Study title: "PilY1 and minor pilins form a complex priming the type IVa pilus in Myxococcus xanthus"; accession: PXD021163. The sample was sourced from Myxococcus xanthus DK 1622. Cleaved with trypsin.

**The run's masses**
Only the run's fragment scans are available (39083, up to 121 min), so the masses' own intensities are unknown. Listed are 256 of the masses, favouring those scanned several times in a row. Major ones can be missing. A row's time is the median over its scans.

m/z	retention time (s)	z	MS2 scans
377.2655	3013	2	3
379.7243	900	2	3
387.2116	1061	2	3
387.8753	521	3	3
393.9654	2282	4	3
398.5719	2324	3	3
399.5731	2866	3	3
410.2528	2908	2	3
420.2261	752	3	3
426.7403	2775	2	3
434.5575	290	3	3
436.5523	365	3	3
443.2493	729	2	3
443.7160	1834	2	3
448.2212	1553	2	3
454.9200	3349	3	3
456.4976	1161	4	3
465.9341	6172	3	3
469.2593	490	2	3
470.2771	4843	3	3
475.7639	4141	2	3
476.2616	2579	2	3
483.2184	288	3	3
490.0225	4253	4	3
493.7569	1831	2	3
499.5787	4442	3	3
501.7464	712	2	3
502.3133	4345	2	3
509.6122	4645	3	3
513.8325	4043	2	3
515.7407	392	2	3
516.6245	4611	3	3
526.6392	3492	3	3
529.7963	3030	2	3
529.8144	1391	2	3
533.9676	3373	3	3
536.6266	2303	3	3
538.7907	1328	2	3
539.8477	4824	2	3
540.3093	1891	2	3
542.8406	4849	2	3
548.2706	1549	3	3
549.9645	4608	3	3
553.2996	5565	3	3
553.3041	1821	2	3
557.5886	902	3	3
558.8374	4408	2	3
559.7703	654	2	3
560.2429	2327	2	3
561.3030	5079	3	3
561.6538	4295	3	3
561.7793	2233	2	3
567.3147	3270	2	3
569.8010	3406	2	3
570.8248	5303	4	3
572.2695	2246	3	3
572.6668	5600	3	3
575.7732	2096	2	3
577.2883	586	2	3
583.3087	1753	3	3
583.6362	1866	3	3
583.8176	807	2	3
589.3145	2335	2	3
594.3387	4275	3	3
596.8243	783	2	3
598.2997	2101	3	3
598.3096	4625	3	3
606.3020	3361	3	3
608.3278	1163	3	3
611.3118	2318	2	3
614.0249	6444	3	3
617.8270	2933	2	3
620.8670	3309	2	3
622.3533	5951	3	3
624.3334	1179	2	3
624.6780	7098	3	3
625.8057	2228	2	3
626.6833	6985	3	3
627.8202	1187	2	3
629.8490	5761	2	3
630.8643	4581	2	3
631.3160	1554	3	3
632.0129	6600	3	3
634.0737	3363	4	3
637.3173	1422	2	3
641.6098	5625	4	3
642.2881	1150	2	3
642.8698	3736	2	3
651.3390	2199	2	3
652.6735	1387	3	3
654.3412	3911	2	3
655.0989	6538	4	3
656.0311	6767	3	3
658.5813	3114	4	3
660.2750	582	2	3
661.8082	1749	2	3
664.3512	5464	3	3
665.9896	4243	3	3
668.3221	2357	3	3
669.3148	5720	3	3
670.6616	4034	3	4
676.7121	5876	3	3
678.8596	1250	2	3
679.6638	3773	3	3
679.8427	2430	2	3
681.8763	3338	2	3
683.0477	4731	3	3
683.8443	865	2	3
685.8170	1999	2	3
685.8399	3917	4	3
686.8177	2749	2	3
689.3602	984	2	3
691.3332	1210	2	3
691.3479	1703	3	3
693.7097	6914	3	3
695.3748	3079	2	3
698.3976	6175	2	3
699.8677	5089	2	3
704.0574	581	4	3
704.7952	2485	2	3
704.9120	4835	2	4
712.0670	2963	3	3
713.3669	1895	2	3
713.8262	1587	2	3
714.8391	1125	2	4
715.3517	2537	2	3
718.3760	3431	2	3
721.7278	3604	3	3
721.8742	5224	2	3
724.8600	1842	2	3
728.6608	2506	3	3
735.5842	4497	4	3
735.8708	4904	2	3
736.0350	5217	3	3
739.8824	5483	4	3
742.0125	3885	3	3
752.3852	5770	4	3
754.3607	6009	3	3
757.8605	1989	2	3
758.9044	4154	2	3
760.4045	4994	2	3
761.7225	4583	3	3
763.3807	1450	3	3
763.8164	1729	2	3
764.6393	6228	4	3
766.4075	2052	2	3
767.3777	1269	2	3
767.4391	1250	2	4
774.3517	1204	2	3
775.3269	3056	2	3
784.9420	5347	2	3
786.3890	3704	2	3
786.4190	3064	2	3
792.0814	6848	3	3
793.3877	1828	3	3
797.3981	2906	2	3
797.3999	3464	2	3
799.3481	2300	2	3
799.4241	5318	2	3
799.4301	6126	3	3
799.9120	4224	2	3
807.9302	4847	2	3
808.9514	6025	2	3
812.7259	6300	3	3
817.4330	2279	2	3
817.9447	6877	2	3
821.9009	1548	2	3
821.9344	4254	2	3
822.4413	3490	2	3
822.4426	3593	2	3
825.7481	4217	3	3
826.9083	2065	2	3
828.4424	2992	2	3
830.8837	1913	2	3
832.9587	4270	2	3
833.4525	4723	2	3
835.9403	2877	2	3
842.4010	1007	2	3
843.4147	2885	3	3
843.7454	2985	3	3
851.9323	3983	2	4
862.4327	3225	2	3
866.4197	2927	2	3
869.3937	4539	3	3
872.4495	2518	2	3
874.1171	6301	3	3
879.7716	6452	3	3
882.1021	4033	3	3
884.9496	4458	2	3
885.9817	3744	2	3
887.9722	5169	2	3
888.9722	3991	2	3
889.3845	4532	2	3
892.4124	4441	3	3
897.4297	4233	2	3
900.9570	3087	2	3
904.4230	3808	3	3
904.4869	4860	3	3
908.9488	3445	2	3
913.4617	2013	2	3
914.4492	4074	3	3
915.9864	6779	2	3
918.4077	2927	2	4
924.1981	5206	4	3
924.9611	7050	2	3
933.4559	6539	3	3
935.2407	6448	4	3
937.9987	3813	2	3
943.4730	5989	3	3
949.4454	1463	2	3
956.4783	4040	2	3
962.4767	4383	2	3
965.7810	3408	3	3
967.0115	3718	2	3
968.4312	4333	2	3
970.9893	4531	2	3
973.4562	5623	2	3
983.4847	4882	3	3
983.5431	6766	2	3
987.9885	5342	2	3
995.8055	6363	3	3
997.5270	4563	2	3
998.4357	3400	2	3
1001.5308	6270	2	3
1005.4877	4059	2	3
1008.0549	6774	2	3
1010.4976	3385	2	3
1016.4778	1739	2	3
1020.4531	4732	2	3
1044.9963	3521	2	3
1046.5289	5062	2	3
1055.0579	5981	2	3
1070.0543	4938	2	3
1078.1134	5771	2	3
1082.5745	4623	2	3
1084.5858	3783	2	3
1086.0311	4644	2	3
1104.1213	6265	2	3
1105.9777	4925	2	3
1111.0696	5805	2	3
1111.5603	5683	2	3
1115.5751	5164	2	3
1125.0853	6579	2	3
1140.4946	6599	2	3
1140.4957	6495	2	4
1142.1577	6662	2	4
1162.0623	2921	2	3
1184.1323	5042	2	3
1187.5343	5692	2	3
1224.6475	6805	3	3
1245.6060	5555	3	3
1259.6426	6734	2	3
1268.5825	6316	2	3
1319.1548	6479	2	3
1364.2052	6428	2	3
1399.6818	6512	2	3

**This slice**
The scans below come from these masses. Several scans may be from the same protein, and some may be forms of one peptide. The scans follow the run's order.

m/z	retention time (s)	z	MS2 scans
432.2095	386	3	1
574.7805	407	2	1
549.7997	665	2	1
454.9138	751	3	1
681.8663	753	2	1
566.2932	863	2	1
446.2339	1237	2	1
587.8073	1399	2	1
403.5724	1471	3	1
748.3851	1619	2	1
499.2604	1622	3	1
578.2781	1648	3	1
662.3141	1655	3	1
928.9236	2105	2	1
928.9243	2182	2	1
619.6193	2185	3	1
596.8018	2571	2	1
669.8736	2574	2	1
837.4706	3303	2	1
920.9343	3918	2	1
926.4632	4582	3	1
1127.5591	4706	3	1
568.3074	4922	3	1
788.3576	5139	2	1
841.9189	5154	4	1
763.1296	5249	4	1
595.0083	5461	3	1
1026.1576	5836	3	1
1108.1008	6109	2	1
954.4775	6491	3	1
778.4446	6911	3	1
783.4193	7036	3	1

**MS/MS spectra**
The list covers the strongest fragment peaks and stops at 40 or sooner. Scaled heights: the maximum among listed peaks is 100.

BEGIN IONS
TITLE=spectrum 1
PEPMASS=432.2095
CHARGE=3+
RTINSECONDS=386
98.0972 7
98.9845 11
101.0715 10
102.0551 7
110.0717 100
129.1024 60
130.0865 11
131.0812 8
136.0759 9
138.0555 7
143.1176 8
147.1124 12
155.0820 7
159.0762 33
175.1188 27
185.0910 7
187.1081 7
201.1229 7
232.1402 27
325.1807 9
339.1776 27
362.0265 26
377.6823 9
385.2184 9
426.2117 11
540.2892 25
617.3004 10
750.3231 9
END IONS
Plausible peptides: {"TGTPSPHAQADGR": 0.99}
Peak assignments:
101.07  imm. Q
110.07  imm. H
131.08  a2
159.08  b2
175.12  y1
185.09  int(PS)
232.14  y2
377.68  y7²⁺
426.21  y8²⁺
617.30  y6

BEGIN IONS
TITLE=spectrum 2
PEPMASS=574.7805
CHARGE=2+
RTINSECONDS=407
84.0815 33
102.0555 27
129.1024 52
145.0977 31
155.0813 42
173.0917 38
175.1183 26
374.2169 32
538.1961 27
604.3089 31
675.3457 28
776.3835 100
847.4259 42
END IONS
Plausible peptides: {"ATEATATEQAR": 0.99}
Peak assignments:
102.06  imm. E
145.10  a2
155.08  b2-H2O
173.09  b2
175.12  y1
374.22  y3
604.31  y5
675.35  y6
776.38  y7
847.43  y8

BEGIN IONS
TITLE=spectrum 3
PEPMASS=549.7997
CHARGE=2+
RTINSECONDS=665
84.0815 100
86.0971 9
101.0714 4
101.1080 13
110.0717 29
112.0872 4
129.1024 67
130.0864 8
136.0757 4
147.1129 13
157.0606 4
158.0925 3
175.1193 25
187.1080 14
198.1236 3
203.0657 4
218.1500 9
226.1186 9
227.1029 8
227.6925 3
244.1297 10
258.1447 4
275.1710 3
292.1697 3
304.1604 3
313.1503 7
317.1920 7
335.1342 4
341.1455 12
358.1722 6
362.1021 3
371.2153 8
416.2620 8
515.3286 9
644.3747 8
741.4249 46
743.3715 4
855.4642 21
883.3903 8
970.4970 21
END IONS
Plausible peptides: {"KDNPEVVAAR": 0.99}
Peak assignments:
84.08  imm. K-NH3
101.11  a1
112.09  imm. R-NH3
158.09  y1-NH3
175.12  y1
226.12  b2-H2O
227.10  b2-NH3
244.13  b2
317.19  y3
341.15  b3-NH3
358.17  b3
371.22  y7²⁺
416.26  y4
515.33  y5
644.37  y6
741.42  y7
855.46  y8
970.50  y9

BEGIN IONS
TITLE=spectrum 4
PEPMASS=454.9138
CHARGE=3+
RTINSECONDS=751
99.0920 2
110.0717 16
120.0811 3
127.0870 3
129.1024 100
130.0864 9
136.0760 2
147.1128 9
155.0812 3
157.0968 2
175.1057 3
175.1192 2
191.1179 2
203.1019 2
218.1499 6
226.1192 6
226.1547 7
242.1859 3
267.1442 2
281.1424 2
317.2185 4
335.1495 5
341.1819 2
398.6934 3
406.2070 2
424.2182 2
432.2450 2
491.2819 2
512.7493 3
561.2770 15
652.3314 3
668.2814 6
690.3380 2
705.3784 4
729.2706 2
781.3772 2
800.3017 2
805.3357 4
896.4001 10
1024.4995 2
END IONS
Plausible peptides: {"LKPKDEGYDVAK": 0.99}
Peak assignments:
129.10  y1-H2O
130.09  y1-NH3
136.08  imm. Y
147.11  y1
218.15  y2
242.19  b2
317.22  y3
341.18  int(PKD)
432.25  y4
512.75  y9²⁺
561.28  y10²⁺
652.33  y6
781.38  y7
896.40  y8
1024.50  y9

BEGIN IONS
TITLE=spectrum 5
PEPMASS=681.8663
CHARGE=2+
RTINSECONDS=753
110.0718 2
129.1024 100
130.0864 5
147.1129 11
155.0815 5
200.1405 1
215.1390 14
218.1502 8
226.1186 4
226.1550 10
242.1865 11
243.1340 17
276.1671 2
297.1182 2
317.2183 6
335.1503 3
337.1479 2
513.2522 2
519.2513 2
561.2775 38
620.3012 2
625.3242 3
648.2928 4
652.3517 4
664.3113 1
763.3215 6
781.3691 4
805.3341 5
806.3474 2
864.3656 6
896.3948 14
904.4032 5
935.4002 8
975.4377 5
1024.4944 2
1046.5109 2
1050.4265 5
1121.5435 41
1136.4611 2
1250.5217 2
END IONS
Same neutral mass as scan 4, at another charge and at about the same time. Recurring here: scan 4's b2, y1, y2, y3, y7, y8, y9 and y10²⁺.
Plausible peptides: {"LKPKDEGYDVAK": 0.99}
Peak assignments:
129.10  y1-H2O
130.09  y1-NH3
147.11  y1
200.14  y2-H2O
218.15  y2
242.19  b2
317.22  y3
561.28  y10²⁺
625.32  y11²⁺
781.37  y7
896.39  y8
1024.49  y9
1046.51  b9
1121.54  y10
Further peaks fit a co-eluting peptide: IEADATDEGGETR (2+, m/z 682.30): b2 243.13, y2 276.17, y5 519.25, y6 648.29, y7 763.32, y8 864.37, y9 935.40, y10 1050.43

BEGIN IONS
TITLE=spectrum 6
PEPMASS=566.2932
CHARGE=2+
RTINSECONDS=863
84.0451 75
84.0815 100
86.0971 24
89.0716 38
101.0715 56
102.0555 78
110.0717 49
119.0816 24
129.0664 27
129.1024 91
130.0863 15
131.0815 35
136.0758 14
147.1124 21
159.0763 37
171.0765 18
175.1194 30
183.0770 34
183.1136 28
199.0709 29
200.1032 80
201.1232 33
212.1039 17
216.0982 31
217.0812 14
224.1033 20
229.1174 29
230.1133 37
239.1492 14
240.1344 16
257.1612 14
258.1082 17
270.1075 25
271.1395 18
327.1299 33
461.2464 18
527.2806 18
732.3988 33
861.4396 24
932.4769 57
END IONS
Plausible peptides: {"AQAESALAQSR": 0.99}
Peak assignments:
84.05  imm. E-H2O
86.10  imm. L/I
101.07  imm. Q
102.06  imm. E
175.12  y1
183.08  b2-NH3
200.10  b2
271.14  b3
461.25  y4
732.40  y7
861.44  y8
932.48  y9

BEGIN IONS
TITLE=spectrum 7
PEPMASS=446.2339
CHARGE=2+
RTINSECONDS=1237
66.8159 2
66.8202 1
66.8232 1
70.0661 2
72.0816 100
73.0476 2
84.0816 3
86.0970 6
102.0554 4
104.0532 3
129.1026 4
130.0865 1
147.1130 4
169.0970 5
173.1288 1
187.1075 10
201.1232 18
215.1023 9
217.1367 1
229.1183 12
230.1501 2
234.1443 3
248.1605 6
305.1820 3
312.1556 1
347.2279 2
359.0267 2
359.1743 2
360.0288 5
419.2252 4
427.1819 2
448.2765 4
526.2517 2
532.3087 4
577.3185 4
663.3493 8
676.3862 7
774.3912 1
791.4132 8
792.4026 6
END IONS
Plausible peptides: {"VEMLNASK": 0.99}
Peak assignments:
72.08  imm. V
84.08  imm. K-NH3
86.10  imm. L/I
102.06  imm. E
104.05  imm. M
129.10  y1-H2O
130.09  y1-NH3
147.11  y1
201.12  a2
229.12  b2
234.14  y2
305.18  y3
359.17  int(MLN)
419.23  y4
532.31  y5
663.35  y6
Further peaks fit a co-eluting peptide: VDVETVTK (2+, m/z 445.75): b2 215.10, y2 248.16, y3 347.23, y4 448.28, y5 577.32, y6 676.39, y7 791.41

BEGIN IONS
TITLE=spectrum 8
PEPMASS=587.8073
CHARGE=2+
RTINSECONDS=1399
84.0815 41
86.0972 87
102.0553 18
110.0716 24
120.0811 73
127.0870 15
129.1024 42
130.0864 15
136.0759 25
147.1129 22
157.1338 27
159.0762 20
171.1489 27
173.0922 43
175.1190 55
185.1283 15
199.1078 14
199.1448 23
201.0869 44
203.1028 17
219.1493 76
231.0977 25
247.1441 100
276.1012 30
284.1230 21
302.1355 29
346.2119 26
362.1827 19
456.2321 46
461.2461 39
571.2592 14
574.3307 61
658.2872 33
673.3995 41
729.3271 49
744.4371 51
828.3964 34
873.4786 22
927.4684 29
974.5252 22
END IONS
Plausible peptides: {"AETEAVLAQSR": 0.99}
Peak assignments:
86.10  imm. L/I
102.06  imm. E
173.09  a2
175.12  y1
201.09  b2
284.12  b3-H2O
302.14  b3
461.25  y4
574.33  y5
673.40  y6
744.44  y7
873.48  y8
974.53  y9

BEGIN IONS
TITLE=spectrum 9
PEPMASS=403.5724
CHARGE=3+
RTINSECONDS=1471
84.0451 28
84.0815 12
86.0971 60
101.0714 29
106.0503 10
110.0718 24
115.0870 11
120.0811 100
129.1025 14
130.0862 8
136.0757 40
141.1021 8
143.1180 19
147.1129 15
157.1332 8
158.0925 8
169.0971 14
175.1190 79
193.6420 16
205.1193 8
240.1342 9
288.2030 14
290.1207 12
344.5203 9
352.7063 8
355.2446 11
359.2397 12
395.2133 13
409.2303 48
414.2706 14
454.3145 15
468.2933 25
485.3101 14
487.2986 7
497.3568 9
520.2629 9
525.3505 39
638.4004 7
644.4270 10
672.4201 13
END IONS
Plausible peptides: {"RVVVAFQPHR": 0.99}
Peak assignments:
84.05  imm. Q-NH3
101.07  imm. Q
110.07  imm. H
120.08  b2-NH3²⁺
158.09  y1-NH3
175.12  y1
205.12  y3²⁺
355.24  b3
409.23  y3
454.31  b4
497.36  a5
520.26  y4-NH3
525.35  b5
644.43  a6
672.42  b6

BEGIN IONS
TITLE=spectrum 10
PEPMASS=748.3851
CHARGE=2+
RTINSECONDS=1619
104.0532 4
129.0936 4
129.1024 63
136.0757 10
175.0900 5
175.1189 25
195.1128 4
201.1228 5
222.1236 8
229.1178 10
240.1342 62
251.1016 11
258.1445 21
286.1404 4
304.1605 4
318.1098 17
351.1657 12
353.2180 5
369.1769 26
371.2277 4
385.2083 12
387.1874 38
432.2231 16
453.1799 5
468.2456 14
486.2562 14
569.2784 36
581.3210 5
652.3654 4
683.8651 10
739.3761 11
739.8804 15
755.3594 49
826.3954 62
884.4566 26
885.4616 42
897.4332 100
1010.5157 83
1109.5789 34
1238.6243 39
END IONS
Plausible peptides: {"EKEVLAAWHQER": 0.99}
Peak assignments:
175.12  y1
201.12  int(EV-CO)
229.12  int(EV)
240.13  b2-H2O
258.14  b2
304.16  y2
369.18  b3-H2O
387.19  b3
432.22  y3
468.25  b4-H2O
486.26  b4
569.28  y4
652.37  b6-H2O
683.87  y11²⁺
739.38  parent-H2O²⁺
739.88  parent-H2O²⁺ isotope
755.36  y5
826.40  y6
897.43  y7
1010.52  y8
1109.58  y9
1238.62  y10

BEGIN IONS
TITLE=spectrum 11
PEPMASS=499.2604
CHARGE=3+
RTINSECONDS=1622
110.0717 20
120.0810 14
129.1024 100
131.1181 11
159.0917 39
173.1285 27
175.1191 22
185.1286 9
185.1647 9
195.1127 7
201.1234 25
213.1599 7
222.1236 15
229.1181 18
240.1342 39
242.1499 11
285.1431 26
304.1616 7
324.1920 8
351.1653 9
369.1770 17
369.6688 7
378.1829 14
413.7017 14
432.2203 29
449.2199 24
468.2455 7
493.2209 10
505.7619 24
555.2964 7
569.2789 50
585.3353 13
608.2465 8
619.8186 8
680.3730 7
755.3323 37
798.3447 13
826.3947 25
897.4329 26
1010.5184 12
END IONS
The same neutral mass as scan 10, at another charge and at about the same time. Recurring here: scan 10's y1, y2, y3, y4, y6, y7 and y8.
Plausible peptides: {"EKEVLAAWHQER": 0.99}
Peak assignments:
110.07  imm. H
159.09  imm. W
175.12  y1
185.13  int(LA)
185.16  int(VL-CO)
201.12  int(EV-CO)
213.16  int(VL)
229.12  int(EV)
240.13  b2-H2O
285.14  y4²⁺
304.16  y2
369.18  b3-H2O
369.67  y5-NH3²⁺
378.18  y5²⁺
413.70  y6²⁺
432.22  y3
449.22  y7²⁺
468.25  b4-H2O
505.76  y8²⁺
555.30  y9²⁺
569.28  y4
619.82  y10²⁺
826.39  y6
897.43  y7
1010.52  y8

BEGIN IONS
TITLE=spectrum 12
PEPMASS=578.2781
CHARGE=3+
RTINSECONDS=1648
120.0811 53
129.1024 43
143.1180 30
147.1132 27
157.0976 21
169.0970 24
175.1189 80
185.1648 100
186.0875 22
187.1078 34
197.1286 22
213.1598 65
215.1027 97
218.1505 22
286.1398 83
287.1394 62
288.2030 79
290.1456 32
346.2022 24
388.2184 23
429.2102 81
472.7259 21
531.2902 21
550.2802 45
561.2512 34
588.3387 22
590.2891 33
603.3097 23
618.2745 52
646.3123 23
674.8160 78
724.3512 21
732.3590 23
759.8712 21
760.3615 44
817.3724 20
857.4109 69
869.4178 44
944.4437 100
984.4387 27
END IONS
Plausible peptides: {"VDAVLGGHDHEALEDR": 0.99}
Peak assignments:
175.12  y1
187.11  a2
215.10  b2
286.14  b3
290.15  y2
561.25  y9²⁺
603.31  y5
618.27  y11²⁺
674.82  y12²⁺
724.35  y13²⁺
732.36  y6
759.87  y14²⁺
869.42  y7
984.44  y8
Further peaks fit a co-eluting peptide: VLSPNDQDLR (2+, m/z 578.80): b2 213.16, y2 288.20, y4 531.29, y5 646.31, y6 760.36, y7 857.41, y8 944.44

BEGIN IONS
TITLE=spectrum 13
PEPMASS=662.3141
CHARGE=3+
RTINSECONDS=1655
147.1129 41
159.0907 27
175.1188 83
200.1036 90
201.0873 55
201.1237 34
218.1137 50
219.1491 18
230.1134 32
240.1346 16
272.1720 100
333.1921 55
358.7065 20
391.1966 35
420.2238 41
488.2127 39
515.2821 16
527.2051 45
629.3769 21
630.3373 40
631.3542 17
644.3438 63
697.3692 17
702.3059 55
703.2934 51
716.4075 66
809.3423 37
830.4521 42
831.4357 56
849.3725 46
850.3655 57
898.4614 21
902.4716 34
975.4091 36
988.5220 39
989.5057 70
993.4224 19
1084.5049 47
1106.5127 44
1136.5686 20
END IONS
Plausible peptides: {"KDSDNAAFFSAN(+0.98)STQKPR": 0.98}
Peak assignments:
175.12  y1
272.17  y2
358.71  y6²⁺
629.38  y5
702.31  b7
716.41  y6
831.44  y7
849.37  b8
902.47  y8
989.51  y9
1136.57  y10

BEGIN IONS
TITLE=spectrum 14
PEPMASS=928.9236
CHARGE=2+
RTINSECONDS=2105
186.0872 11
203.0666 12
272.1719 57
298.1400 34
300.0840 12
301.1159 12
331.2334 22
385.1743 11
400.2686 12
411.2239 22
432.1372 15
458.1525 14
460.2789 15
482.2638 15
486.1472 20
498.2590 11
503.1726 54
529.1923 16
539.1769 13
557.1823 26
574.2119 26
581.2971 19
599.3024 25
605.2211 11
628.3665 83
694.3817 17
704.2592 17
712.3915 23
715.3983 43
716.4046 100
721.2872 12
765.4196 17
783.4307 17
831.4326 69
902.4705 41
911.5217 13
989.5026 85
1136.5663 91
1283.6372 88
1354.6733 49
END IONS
Compared with scan 13, this peptide measures about 128.09 Da lighter. The peaks in common include that scan's y2, y6, y7, y8, y9 and y10. Moved by the same mass: that scan's b7 to 574.21 (b6 here), b8 to 721.29 (b7 here).
Plausible peptides: {"DSDNAAFFSAN(+0.98)STQKPR": 0.99}
Peak assignments:
186.09  int(NA)
203.07  b2
272.17  y2
300.08  b3-H2O
301.12  int(DNA)
400.27  y3
432.14  b4
486.15  b5-NH3
503.17  b5
557.18  b6-NH3
574.21  b6
704.26  b7-NH3
716.40  y6
721.29  b7
831.43  y7
902.47  y8
989.50  y9
1136.57  y10
1283.64  y11
1354.67  y12

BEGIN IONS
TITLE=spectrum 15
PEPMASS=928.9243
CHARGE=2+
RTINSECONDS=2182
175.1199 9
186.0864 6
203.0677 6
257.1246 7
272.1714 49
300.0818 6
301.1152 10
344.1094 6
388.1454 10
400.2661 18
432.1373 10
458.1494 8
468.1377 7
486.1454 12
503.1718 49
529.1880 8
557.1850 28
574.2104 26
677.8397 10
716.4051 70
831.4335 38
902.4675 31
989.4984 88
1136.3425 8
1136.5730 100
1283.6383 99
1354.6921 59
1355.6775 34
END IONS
The same precursor as scan 14. The peaks in common include scan 14's y3, y6, y7, y8, y9, y10, y11 and y12.
Plausible peptides: {"DSDNAAFFSAN(+0.98)STQKPR": 0.99}
Peak assignments:
175.12  y1
186.09  int(NA)
203.07  b2
257.12  int(NAA)
272.17  y2
300.08  b3-H2O
301.12  int(DNA)
388.15  int(SDNA)
400.27  y3
432.14  b4
486.15  b5-NH3
503.17  b5
557.19  b6-NH3
574.21  b6
677.84  y12²⁺
716.41  y6
831.43  y7
902.47  y8
989.50  y9
1136.57  y10
1283.64  y11
1354.69  y12

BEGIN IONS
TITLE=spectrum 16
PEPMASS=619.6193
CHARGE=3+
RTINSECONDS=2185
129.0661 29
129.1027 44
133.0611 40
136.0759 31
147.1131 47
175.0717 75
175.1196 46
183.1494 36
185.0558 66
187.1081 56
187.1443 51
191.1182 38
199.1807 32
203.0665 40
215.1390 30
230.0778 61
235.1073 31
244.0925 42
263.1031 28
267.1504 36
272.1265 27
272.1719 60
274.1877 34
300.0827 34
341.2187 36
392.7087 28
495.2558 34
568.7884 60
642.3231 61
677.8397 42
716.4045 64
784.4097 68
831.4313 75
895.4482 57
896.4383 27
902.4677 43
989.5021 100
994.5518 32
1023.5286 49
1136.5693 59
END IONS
The same neutral mass as scan 15, at another charge and at about the same time. The peaks in common include that scan's y1, y2, y6, y7, y8, y9, y10 and y12²⁺.
Plausible peptides: {"DSDNAAFFSAN(+0.98)STQKPR": 0.99}
Peak assignments:
175.07  a2
175.12  y1
185.06  b2-H2O
203.07  b2
230.08  int(DN)
235.11  int(FS)
272.17  y2
300.08  b3-H2O
495.26  y9²⁺
568.79  y10²⁺
642.32  y11²⁺
677.84  y12²⁺
716.40  y6
831.43  y7
902.47  y8
989.50  y9
1136.57  y10

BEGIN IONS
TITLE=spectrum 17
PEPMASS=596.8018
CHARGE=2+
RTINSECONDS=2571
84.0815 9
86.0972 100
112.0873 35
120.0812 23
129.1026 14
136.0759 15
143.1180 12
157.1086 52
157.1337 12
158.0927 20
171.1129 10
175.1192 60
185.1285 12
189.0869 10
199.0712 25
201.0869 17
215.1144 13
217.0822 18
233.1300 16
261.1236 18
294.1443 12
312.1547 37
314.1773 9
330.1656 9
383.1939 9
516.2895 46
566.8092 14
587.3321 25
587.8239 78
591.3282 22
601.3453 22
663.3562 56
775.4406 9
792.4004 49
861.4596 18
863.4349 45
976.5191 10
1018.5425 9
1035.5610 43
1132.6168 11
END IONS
Plausible peptides: {"ESLAEFGGVQR": 0.99}
Peak assignments:
86.10  imm. L/I
112.09  imm. R-NH3
120.08  imm. F
157.11  y1-H2O
157.13  int(LA-CO)
158.09  y1-NH3
175.12  y1
185.13  int(LA)
189.09  a2
199.07  b2-H2O
201.09  int(AE)
217.08  b2
312.15  b3-H2O
330.17  b3
383.19  b4-H2O
516.29  y5
663.36  y6
792.40  y7
863.43  y8
976.52  y9

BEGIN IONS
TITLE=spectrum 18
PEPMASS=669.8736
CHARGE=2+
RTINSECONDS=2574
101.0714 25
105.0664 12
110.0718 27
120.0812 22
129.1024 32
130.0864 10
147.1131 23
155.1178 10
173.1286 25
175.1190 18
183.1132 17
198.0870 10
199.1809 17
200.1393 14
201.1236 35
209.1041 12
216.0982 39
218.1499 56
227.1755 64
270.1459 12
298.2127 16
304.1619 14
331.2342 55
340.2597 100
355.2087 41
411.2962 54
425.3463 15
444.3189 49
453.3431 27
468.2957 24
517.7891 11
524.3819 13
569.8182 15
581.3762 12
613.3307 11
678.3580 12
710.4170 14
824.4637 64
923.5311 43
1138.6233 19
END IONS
Plausible peptides: {"LSSQVNEILHAK": 0.99}
Peak assignments:
101.07  imm. Q
110.07  imm. H
129.10  y1-H2O
130.09  y1-NH3
147.11  y1
173.13  a2
183.11  b2-H2O
198.09  int(SQ-H2O)
199.18  int(IL-CO)
200.14  y2-H2O
201.12  b2
209.10  int(HA)
216.10  int(SQ)
218.15  y2
227.18  int(IL)
270.15  b3-H2O
355.21  y3
468.30  y4
517.79  y9-NH3²⁺
569.82  y10²⁺
581.38  y5
613.33  y11²⁺
710.42  y6
824.46  y7
923.53  y8
1138.62  y10

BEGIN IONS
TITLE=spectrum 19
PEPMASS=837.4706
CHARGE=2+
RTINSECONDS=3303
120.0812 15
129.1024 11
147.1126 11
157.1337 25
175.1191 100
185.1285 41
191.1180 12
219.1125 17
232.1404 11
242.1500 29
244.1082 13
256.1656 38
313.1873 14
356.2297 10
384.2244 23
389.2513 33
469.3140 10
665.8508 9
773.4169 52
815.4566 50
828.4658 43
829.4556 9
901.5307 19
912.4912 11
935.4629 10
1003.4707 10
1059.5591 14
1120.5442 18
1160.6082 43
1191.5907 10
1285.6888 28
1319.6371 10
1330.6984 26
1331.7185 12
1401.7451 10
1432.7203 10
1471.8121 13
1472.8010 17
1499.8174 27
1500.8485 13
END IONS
Plausible peptides: {"ALAAGITFRPASETIR": 0.90}
Peak assignments:
120.08  imm. F
157.13  a2
175.12  y1
185.13  b2
256.17  b3
313.19  int(LAAG)
356.23  a5
384.22  b5
389.25  y3
773.42  y7
828.47  parent-H2O²⁺
901.53  b9
912.49  y8-NH3
1059.56  y9-NH3
1160.61  y10-NH3
1285.69  b13
1401.75  y13-NH3
1471.81  y14-H2O
1499.82  b15
Further peaks fit a co-eluting peptide: LQIGAAGQSSAIEMAAR (2+, m/z 837.43): b2 242.15, y9 935.46, y11 1120.54, y14 1319.64, y15 1432.72

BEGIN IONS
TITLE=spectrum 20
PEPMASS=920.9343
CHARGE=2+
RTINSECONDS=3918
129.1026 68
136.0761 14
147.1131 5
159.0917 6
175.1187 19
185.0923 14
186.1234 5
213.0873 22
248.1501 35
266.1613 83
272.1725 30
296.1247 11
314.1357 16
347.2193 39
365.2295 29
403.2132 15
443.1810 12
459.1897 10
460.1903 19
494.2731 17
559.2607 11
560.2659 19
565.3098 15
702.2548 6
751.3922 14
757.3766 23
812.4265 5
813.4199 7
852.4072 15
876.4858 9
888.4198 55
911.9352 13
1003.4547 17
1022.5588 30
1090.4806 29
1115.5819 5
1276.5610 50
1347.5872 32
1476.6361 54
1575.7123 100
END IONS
Plausible peptides: {"HKVEAWSDMPAWMPR": 0.99}
Peak assignments:
159.09  imm. W
175.12  y1
248.15  b2-H2O
266.16  b2
272.17  y2
347.22  b3-H2O
365.23  b3
403.21  y3
494.27  b4
565.31  b5
751.39  b6
757.38  y6
852.41  y14²⁺
888.42  y7
911.94  parent-H2O²⁺
1003.45  y8
1090.48  y9
1276.56  y10
1347.59  y11
1476.64  y12
1575.71  y13

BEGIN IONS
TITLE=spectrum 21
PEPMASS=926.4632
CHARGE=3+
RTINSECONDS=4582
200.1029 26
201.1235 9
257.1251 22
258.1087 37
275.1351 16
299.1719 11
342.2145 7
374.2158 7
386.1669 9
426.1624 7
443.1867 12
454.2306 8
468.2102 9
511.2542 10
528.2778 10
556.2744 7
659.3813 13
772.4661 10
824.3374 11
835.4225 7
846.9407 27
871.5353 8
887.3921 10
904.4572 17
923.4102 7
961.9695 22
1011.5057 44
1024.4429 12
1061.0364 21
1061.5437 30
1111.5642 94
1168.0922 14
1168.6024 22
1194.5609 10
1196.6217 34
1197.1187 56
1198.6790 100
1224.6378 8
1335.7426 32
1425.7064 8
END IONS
Plausible peptides: {"GEAQGITVVDDYGHHPTEVLATLAGAR": 0.99}
Peak assignments:
200.10  int(AQ)
201.12  int(TV)
257.13  int(AQG)
258.11  b3
299.17  int(QGI)
374.22  y4
386.17  b4
426.16  b5-NH3
443.19  b5
528.28  a6
556.27  b6
659.38  y7
772.47  y8
846.94  y16²⁺
871.54  y9
904.46  y17²⁺
961.97  y18²⁺
1011.51  y19²⁺
1061.04  y20²⁺
1061.54  y20²⁺ isotope
1111.56  y21²⁺
1168.09  y22²⁺
1168.60  y22²⁺ isotope
1196.62  y23²⁺
1197.12  y23²⁺ isotope
1198.68  y12
1335.74  y13

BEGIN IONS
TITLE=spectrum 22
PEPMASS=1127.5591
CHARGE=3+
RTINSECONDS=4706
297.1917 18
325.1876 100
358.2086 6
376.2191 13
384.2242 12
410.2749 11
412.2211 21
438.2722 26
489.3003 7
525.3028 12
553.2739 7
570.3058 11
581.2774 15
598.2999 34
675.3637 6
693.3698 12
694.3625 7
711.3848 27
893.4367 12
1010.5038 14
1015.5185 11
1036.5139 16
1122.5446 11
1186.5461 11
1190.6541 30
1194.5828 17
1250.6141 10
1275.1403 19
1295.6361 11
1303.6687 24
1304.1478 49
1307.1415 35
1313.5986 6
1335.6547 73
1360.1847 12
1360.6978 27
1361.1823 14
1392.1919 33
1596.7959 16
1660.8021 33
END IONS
Plausible peptides: {"WSPNIIGPQSGGAVENLPLHQYEAM(+15.99)GEIQTK": 0.90}
Peak assignments:
325.19  int(PNI)
358.21  y3-H2O
376.22  y3
412.22  int(SPNI)
438.27  int(PNII)
489.30  y4
570.31  a5
581.28  b5-NH3
598.30  b5
675.36  y6
693.37  b6-H2O
694.36  b6-NH3
711.38  b6
893.44  y8
1036.51  y29³⁺
1122.54  y20²⁺
1194.58  b12
1275.14  y24-CH4SO²⁺
1307.14  y24²⁺
1313.60  y11
1335.65  y25²⁺
1360.18  y26-CH4SO²⁺
1360.70  y26-CH4SO²⁺ isotope
1392.19  y26²⁺
1596.80  y14-CH4SO
1660.80  y14

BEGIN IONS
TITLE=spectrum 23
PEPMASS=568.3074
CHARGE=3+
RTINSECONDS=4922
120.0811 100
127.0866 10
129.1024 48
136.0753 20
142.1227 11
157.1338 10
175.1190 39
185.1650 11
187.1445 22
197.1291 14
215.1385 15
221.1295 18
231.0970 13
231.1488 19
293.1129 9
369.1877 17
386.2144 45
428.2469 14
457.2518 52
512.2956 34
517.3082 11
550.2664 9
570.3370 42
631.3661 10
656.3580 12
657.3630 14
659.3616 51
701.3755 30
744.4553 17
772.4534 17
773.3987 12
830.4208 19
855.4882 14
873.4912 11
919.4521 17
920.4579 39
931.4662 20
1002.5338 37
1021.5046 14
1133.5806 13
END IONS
Plausible peptides: {"RGVQAFITEMLAPNR": 0.99}
Peak assignments:
120.08  imm. F
175.12  y1
187.14  int(IT-CO)
197.13  int(IT-H2O)
215.14  int(IT)
221.13  b4²⁺
231.10  int(TE)
369.19  y3-NH3
386.21  y3
428.25  b8-H2O²⁺
457.25  y4
512.30  b5
570.34  y5
631.37  a6
659.36  b6
701.38  y6
744.46  a7
772.45  b7
830.42  y7
855.49  b8-H2O
873.49  b8
931.47  y8
1002.53  b9
1133.58  b10

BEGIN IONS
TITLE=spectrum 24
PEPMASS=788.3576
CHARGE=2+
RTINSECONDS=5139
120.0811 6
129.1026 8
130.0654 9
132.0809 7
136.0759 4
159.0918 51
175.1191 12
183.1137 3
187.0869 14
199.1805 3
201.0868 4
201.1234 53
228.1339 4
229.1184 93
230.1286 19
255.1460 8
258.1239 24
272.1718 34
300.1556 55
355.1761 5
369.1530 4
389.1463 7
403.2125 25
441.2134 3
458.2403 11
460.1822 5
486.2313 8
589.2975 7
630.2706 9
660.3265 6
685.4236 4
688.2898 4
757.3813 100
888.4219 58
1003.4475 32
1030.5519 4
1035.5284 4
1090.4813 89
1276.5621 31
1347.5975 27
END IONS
Compared with scan 20, the neutral mass is about 265.15 Da lighter. The peaks in common include that scan's y2, y3, y6, y7, y8, y9, y10 and y11. Moved by the same mass: scan 20's b4 to 229.12 (b2 here), b5 to 300.16 (b3 here), b6 to 486.23 (b4 here).
Plausible peptides: {"VEAWSDMPAWMPR": 0.99}
Peak assignments:
159.09  imm. W
175.12  y1
201.09  int(EA)
201.12  a2
229.12  b2
230.13  int(AW-CO)
255.15  y2-NH3
258.12  int(AW)
272.17  y2
300.16  b3
355.18  int(PAW)
389.15  int(WSD)
403.21  y3
458.24  a4
460.18  int(AWSD)
486.23  b4
589.30  y4
630.27  y10-NH3²⁺
660.33  y5
688.29  b6
757.38  y6
888.42  y7
1003.45  y8
1090.48  y9
1276.56  y10
1347.60  y11

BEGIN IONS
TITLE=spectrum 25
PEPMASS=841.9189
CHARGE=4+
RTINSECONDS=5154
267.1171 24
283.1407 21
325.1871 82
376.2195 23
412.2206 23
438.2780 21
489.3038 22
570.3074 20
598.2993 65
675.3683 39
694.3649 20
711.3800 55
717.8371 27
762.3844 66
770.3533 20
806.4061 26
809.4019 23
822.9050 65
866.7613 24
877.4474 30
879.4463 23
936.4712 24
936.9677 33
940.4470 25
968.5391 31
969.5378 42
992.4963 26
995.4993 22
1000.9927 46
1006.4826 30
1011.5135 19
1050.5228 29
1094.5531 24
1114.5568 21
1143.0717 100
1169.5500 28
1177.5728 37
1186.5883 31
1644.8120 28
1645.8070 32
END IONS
Compared with scan 22, the neutral mass is about 16.01 Da lighter. The peaks in common include scan 22's b5, b6, y3, y4 and y6. Moved by the same mass, divided by the ion's charge: that scan's y8 to 877.45, y14 to 1644.81, y20²⁺ to 1114.56.
Plausible peptides: {"WSPNIIGPQSGGAVENLPLHQYEAMGEIQTK": 0.99}
Peak assignments:
283.14  int(GPQ)
325.19  int(PNI)
376.22  y3
412.22  int(SPNI)
489.30  y4
570.31  a5
598.30  b5
675.37  y6
694.36  b6-NH3
711.38  b6
717.84  y12²⁺
762.38  y21³⁺
806.41  y7
822.91  y14²⁺
877.45  y8
879.45  y15²⁺
936.47  y16²⁺
936.97  y16²⁺ isotope
1000.99  y17²⁺
1006.48  y9
1050.52  y18²⁺
1114.56  y20²⁺
1143.07  y21²⁺
1169.55  y10
1177.57  b12-NH3
1186.59  y22²⁺
1644.81  y14
1645.81  y14 isotope

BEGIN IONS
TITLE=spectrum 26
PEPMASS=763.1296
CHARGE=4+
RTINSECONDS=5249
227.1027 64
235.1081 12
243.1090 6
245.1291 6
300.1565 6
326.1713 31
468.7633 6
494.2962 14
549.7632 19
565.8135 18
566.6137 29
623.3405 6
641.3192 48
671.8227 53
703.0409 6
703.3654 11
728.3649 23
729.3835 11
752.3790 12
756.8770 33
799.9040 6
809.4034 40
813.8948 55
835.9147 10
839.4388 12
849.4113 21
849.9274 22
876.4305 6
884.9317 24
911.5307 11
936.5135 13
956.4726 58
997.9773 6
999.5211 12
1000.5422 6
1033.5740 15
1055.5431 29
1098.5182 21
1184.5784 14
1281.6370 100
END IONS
Plausible peptides: {"KC(+57.02)ASVAAMAHAPFIGNAAPEVFGEESFLK": 0.99}
Peak assignments:
227.10  int(PE)
235.11  int(SF)
243.11  int(GNA)
245.13  int(PF)
326.17  int(PEV)
494.30  y4
549.76  b11²⁺
566.61  b17³⁺
623.34  y5
641.32  y11²⁺
671.82  b13²⁺
728.36  b14²⁺
752.38  y6
756.88  b15²⁺
809.40  y7
813.89  b16²⁺
849.41  b17²⁺
876.43  b18-NH3²⁺
884.93  b18²⁺
956.47  y8
997.98  b20²⁺
1055.54  y9
1098.52  b11
1184.58  y10
1281.64  y11

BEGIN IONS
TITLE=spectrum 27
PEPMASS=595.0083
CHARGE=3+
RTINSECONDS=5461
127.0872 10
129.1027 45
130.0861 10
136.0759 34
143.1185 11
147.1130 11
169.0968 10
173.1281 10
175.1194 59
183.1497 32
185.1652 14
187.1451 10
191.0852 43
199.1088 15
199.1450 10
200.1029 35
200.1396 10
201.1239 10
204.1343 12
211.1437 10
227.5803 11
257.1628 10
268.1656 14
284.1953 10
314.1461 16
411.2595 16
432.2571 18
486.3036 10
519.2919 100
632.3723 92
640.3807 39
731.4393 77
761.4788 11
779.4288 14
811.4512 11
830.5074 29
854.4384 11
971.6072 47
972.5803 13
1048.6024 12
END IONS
Plausible peptides: {"AQNLIQADVVVISSAVR": 0.99}
Peak assignments:
173.13  int(IS-CO)
175.12  y1
199.15  int(VV)
200.10  b2
201.12  int(IS)
257.16  y2-NH3
314.15  b3
432.26  y4
519.29  y5
632.37  y6
731.44  y7
830.51  y8
854.44  b8

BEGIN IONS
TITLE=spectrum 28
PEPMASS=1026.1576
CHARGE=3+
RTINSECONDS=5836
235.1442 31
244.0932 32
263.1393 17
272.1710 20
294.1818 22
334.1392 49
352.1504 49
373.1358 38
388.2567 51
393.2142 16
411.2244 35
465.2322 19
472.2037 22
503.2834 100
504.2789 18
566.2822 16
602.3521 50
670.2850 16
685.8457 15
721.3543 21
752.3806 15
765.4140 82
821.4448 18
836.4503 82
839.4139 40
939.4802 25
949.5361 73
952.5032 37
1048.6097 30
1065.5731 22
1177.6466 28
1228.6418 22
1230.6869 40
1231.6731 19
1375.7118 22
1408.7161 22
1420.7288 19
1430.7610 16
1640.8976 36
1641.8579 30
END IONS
Plausible peptides: no confident match

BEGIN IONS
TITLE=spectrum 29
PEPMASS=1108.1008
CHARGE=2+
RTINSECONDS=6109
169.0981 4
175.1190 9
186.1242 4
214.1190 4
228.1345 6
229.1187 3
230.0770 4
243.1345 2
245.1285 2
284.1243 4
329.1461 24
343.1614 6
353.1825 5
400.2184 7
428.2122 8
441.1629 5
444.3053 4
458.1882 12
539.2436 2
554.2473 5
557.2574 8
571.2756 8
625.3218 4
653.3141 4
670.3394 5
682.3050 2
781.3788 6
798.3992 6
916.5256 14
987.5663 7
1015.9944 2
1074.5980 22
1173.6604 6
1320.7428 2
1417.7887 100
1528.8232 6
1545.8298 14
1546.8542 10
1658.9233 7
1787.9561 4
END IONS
Plausible peptides: {"VDNVELQPFVSAPSMSIIIR": 0.90}
Peak assignments:
169.10  int(AP)
175.12  y1
186.12  int(NV-CO)
214.12  int(NV)
229.12  int(VE)
230.08  int(DN)
243.13  int(EL)
245.13  int(PF)
329.15  b3
343.16  int(NVE)
400.22  a4
428.21  b4
458.19  int(DNVE)
539.24  b5-H2O
557.26  b5
653.31  b6-NH3
670.34  b6
781.38  b7-NH3
798.40  b7
916.53  y8
987.57  y9
1074.60  y10
1173.66  y11
1320.74  y12
1417.79  y13
1528.82  y14-NH3
1545.83  y14
1658.92  y15
1787.96  y16

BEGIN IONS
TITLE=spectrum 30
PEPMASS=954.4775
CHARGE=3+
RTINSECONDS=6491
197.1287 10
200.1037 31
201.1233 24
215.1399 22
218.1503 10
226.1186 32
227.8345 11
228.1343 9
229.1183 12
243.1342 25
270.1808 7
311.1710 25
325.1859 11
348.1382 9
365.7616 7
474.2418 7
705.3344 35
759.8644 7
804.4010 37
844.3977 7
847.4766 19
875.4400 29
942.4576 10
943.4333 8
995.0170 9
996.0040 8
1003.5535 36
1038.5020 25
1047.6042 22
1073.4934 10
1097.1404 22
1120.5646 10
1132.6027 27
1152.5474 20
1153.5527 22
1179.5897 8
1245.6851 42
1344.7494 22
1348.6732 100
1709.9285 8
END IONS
Plausible peptides: no confident match
Seems to contain ions of: AQMSFVLEGVMSQALVAK (2+, m/z 955.00): b2 200.10, y2 218.15, y8 847.48, y10 1003.55, y11 1132.60, y12 1245.69, y13 1344.75

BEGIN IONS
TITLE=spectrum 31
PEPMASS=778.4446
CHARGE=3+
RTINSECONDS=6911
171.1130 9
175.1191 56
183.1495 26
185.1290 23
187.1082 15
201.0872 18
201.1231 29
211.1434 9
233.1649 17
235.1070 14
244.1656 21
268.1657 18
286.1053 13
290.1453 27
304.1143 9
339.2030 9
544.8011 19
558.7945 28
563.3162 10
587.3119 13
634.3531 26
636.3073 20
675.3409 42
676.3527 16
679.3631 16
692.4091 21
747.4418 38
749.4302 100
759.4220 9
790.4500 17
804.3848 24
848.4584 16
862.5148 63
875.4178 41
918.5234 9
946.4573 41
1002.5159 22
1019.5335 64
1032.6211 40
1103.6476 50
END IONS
Plausible peptides: {"LAAGVAHEVGNPLAGILGYVALAR selected as M+1": 0.90}
Peak assignments:
171.11  int(VA)
175.12  y1
183.15  int(PL-CO)
185.13  b2
211.14  int(PL)
339.20  int(PLAG)
558.79  b12²⁺
679.36  b15²⁺
692.41  y6
749.43  y7
848.46  b9
862.51  y8
1019.53  b11
1032.62  y10
1103.65  y11

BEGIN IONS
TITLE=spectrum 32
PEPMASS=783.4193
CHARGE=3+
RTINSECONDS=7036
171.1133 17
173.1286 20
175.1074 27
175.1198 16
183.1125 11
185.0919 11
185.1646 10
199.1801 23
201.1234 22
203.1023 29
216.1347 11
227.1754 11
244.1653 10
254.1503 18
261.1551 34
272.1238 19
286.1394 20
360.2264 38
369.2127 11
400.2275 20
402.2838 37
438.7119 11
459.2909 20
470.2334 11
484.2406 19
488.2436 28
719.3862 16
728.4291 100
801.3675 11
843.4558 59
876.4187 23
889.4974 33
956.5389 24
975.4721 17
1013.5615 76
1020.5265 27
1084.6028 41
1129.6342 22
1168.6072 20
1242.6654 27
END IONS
Plausible peptides: {"TTTTSMVATVLSAAGLDPTAVVGGK": 0.90}
Peak assignments:
171.11  int(VA)
173.13  int(TV-CO)
175.11  a2
183.11  int(TV-H2O)
185.09  b2-H2O
201.12  int(TV)
203.10  b2
261.16  y3
286.14  b3-H2O
360.23  y4
369.21  int(PTAV)
459.29  y5
728.43  y8
843.46  y9
876.42  b9-H2O
956.54  y10
975.47  b10-H2O
1013.56  y11
1084.60  y12
1242.67  y14

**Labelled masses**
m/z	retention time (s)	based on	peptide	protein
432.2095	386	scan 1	TGTPSPHAQADGR	5`-nucleotidase (Q1D1G2)
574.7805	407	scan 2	ATEATATEQAR	Methyltransferase type 11 domain-containing protein (Q1D2B3)
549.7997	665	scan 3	KDNPEVVAAR	murC
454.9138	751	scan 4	LKPKDEGYDVAK	Type VI secretion protein (Q1D304)
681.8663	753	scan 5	LKPKDEGYDVAK	Type VI secretion protein (Q1D304)
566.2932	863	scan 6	AQAESALAQSR	Methyltransferase type 11 domain-containing protein (Q1D2B3)
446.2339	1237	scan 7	VEMLNASK	Type VI secretion protein (Q1D304)
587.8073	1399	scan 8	AETEAVLAQSR	Methyltransferase type 11 domain-containing protein (Q1D2B3)
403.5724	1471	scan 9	RVVVAFQPHR	murC
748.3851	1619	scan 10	EKEVLAAWHQER	NAD dependent epimerase/dehydratase family (Q1DEX1)
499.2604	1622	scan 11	EKEVLAAWHQER	NAD dependent epimerase/dehydratase family (Q1DEX1)
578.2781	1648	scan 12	VDAVLGGHDHEALEDR	5`-nucleotidase (Q1D1G2)
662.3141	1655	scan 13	KDSDNAAFFSAN(+0.98)STQKPR	Type VI secretion protein (Q1D304)
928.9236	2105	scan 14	DSDNAAFFSAN(+0.98)STQKPR	Type VI secretion protein (Q1D304)
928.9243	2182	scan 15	DSDNAAFFSAN(+0.98)STQKPR	Type VI secretion protein (Q1D304)
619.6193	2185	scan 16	DSDNAAFFSAN(+0.98)STQKPR	Type VI secretion protein (Q1D304)
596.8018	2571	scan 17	ESLAEFGGVQR	murC
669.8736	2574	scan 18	LSSQVNEILHAK	Type VI secretion protein (Q1D304)
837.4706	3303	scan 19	ALAAGITFRPASETIR	NAD dependent epimerase/dehydratase family (Q1DEX1)
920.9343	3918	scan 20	HKVEAWSDMPAWMPR	NAD dependent epimerase/dehydratase family (Q1DEX1)
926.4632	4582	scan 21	GEAQGITVVDDYGHHPTEVLATLAGAR	murC
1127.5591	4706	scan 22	WSPNIIGPQSGGAVENLPLHQYEAM(+15.99)GEIQTK	Type VI secretion protein (Q1D304)
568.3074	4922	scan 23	RGVQAFITEMLAPNR	Type VI secretion protein (Q1D304)
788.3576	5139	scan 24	VEAWSDMPAWMPR	NAD dependent epimerase/dehydratase family (Q1DEX1)
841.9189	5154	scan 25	WSPNIIGPQSGGAVENLPLHQYEAMGEIQTK	Type VI secretion protein (Q1D304)
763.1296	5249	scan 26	KC(+57.02)ASVAAMAHAPFIGNAAPEVFGEESFLK	Type VI secretion protein (Q1D304)
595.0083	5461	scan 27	AQNLIQADVVVISSAVR	murC
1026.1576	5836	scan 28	no label	-
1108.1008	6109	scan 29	VDNVELQPFVSAPSMSIIIR	Lipoprotein (Q1DCX1)
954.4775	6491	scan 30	no label	-
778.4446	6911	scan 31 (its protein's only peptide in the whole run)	LAAGVAHEVGNPLAGILGYVALAR selected as M+1	pilS2 (rests on one peptide)
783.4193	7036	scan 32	TTTTSMVATVLSAAGLDPTAVVGGK	murC

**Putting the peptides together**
- Scans 1 and 12: 2 peptides of 5`-nucleotidase (MXAN_5361, Q1D1G2). These scans cover residues 240-255 and 503-515 of its 536 residues.
- Scans 2, 6 and 8: 3 peptides of Methyltransferase type 11 domain-containing protein (MXAN_5055, Q1D2B3). These scans cover residues 1022-1032, 1169-1179 and 1536-1546 of its 2014 residues.
- Scans 3, 9, 17, 21, 27 and 32: 6 peptides of UDP-N-acetylmuramate--L-alanine ligase (murC, Q1D0T1). These scans cover residues 69-95, 127-151, 311-321, 327-353 and 359-368 of its 472 residues.
- Scans 4, 5, 7, 13, 14, 15, 16, 18, 22, 23, 25 and 26: 8 peptides of Type VI secretion protein (MXAN_4808, Q1D304). These scans cover residues 31-57, 78-89, 116-123, 179-207, 296-326 and 353-370 of its 494 residues.
- Scans 10, 11, 19, 20 and 24: 4 peptides of NAD dependent epimerase/dehydratase family (MXAN_0533, Q1DEX1). These scans cover residues 304-318, 333-348 and 374-385 of its 391 residues.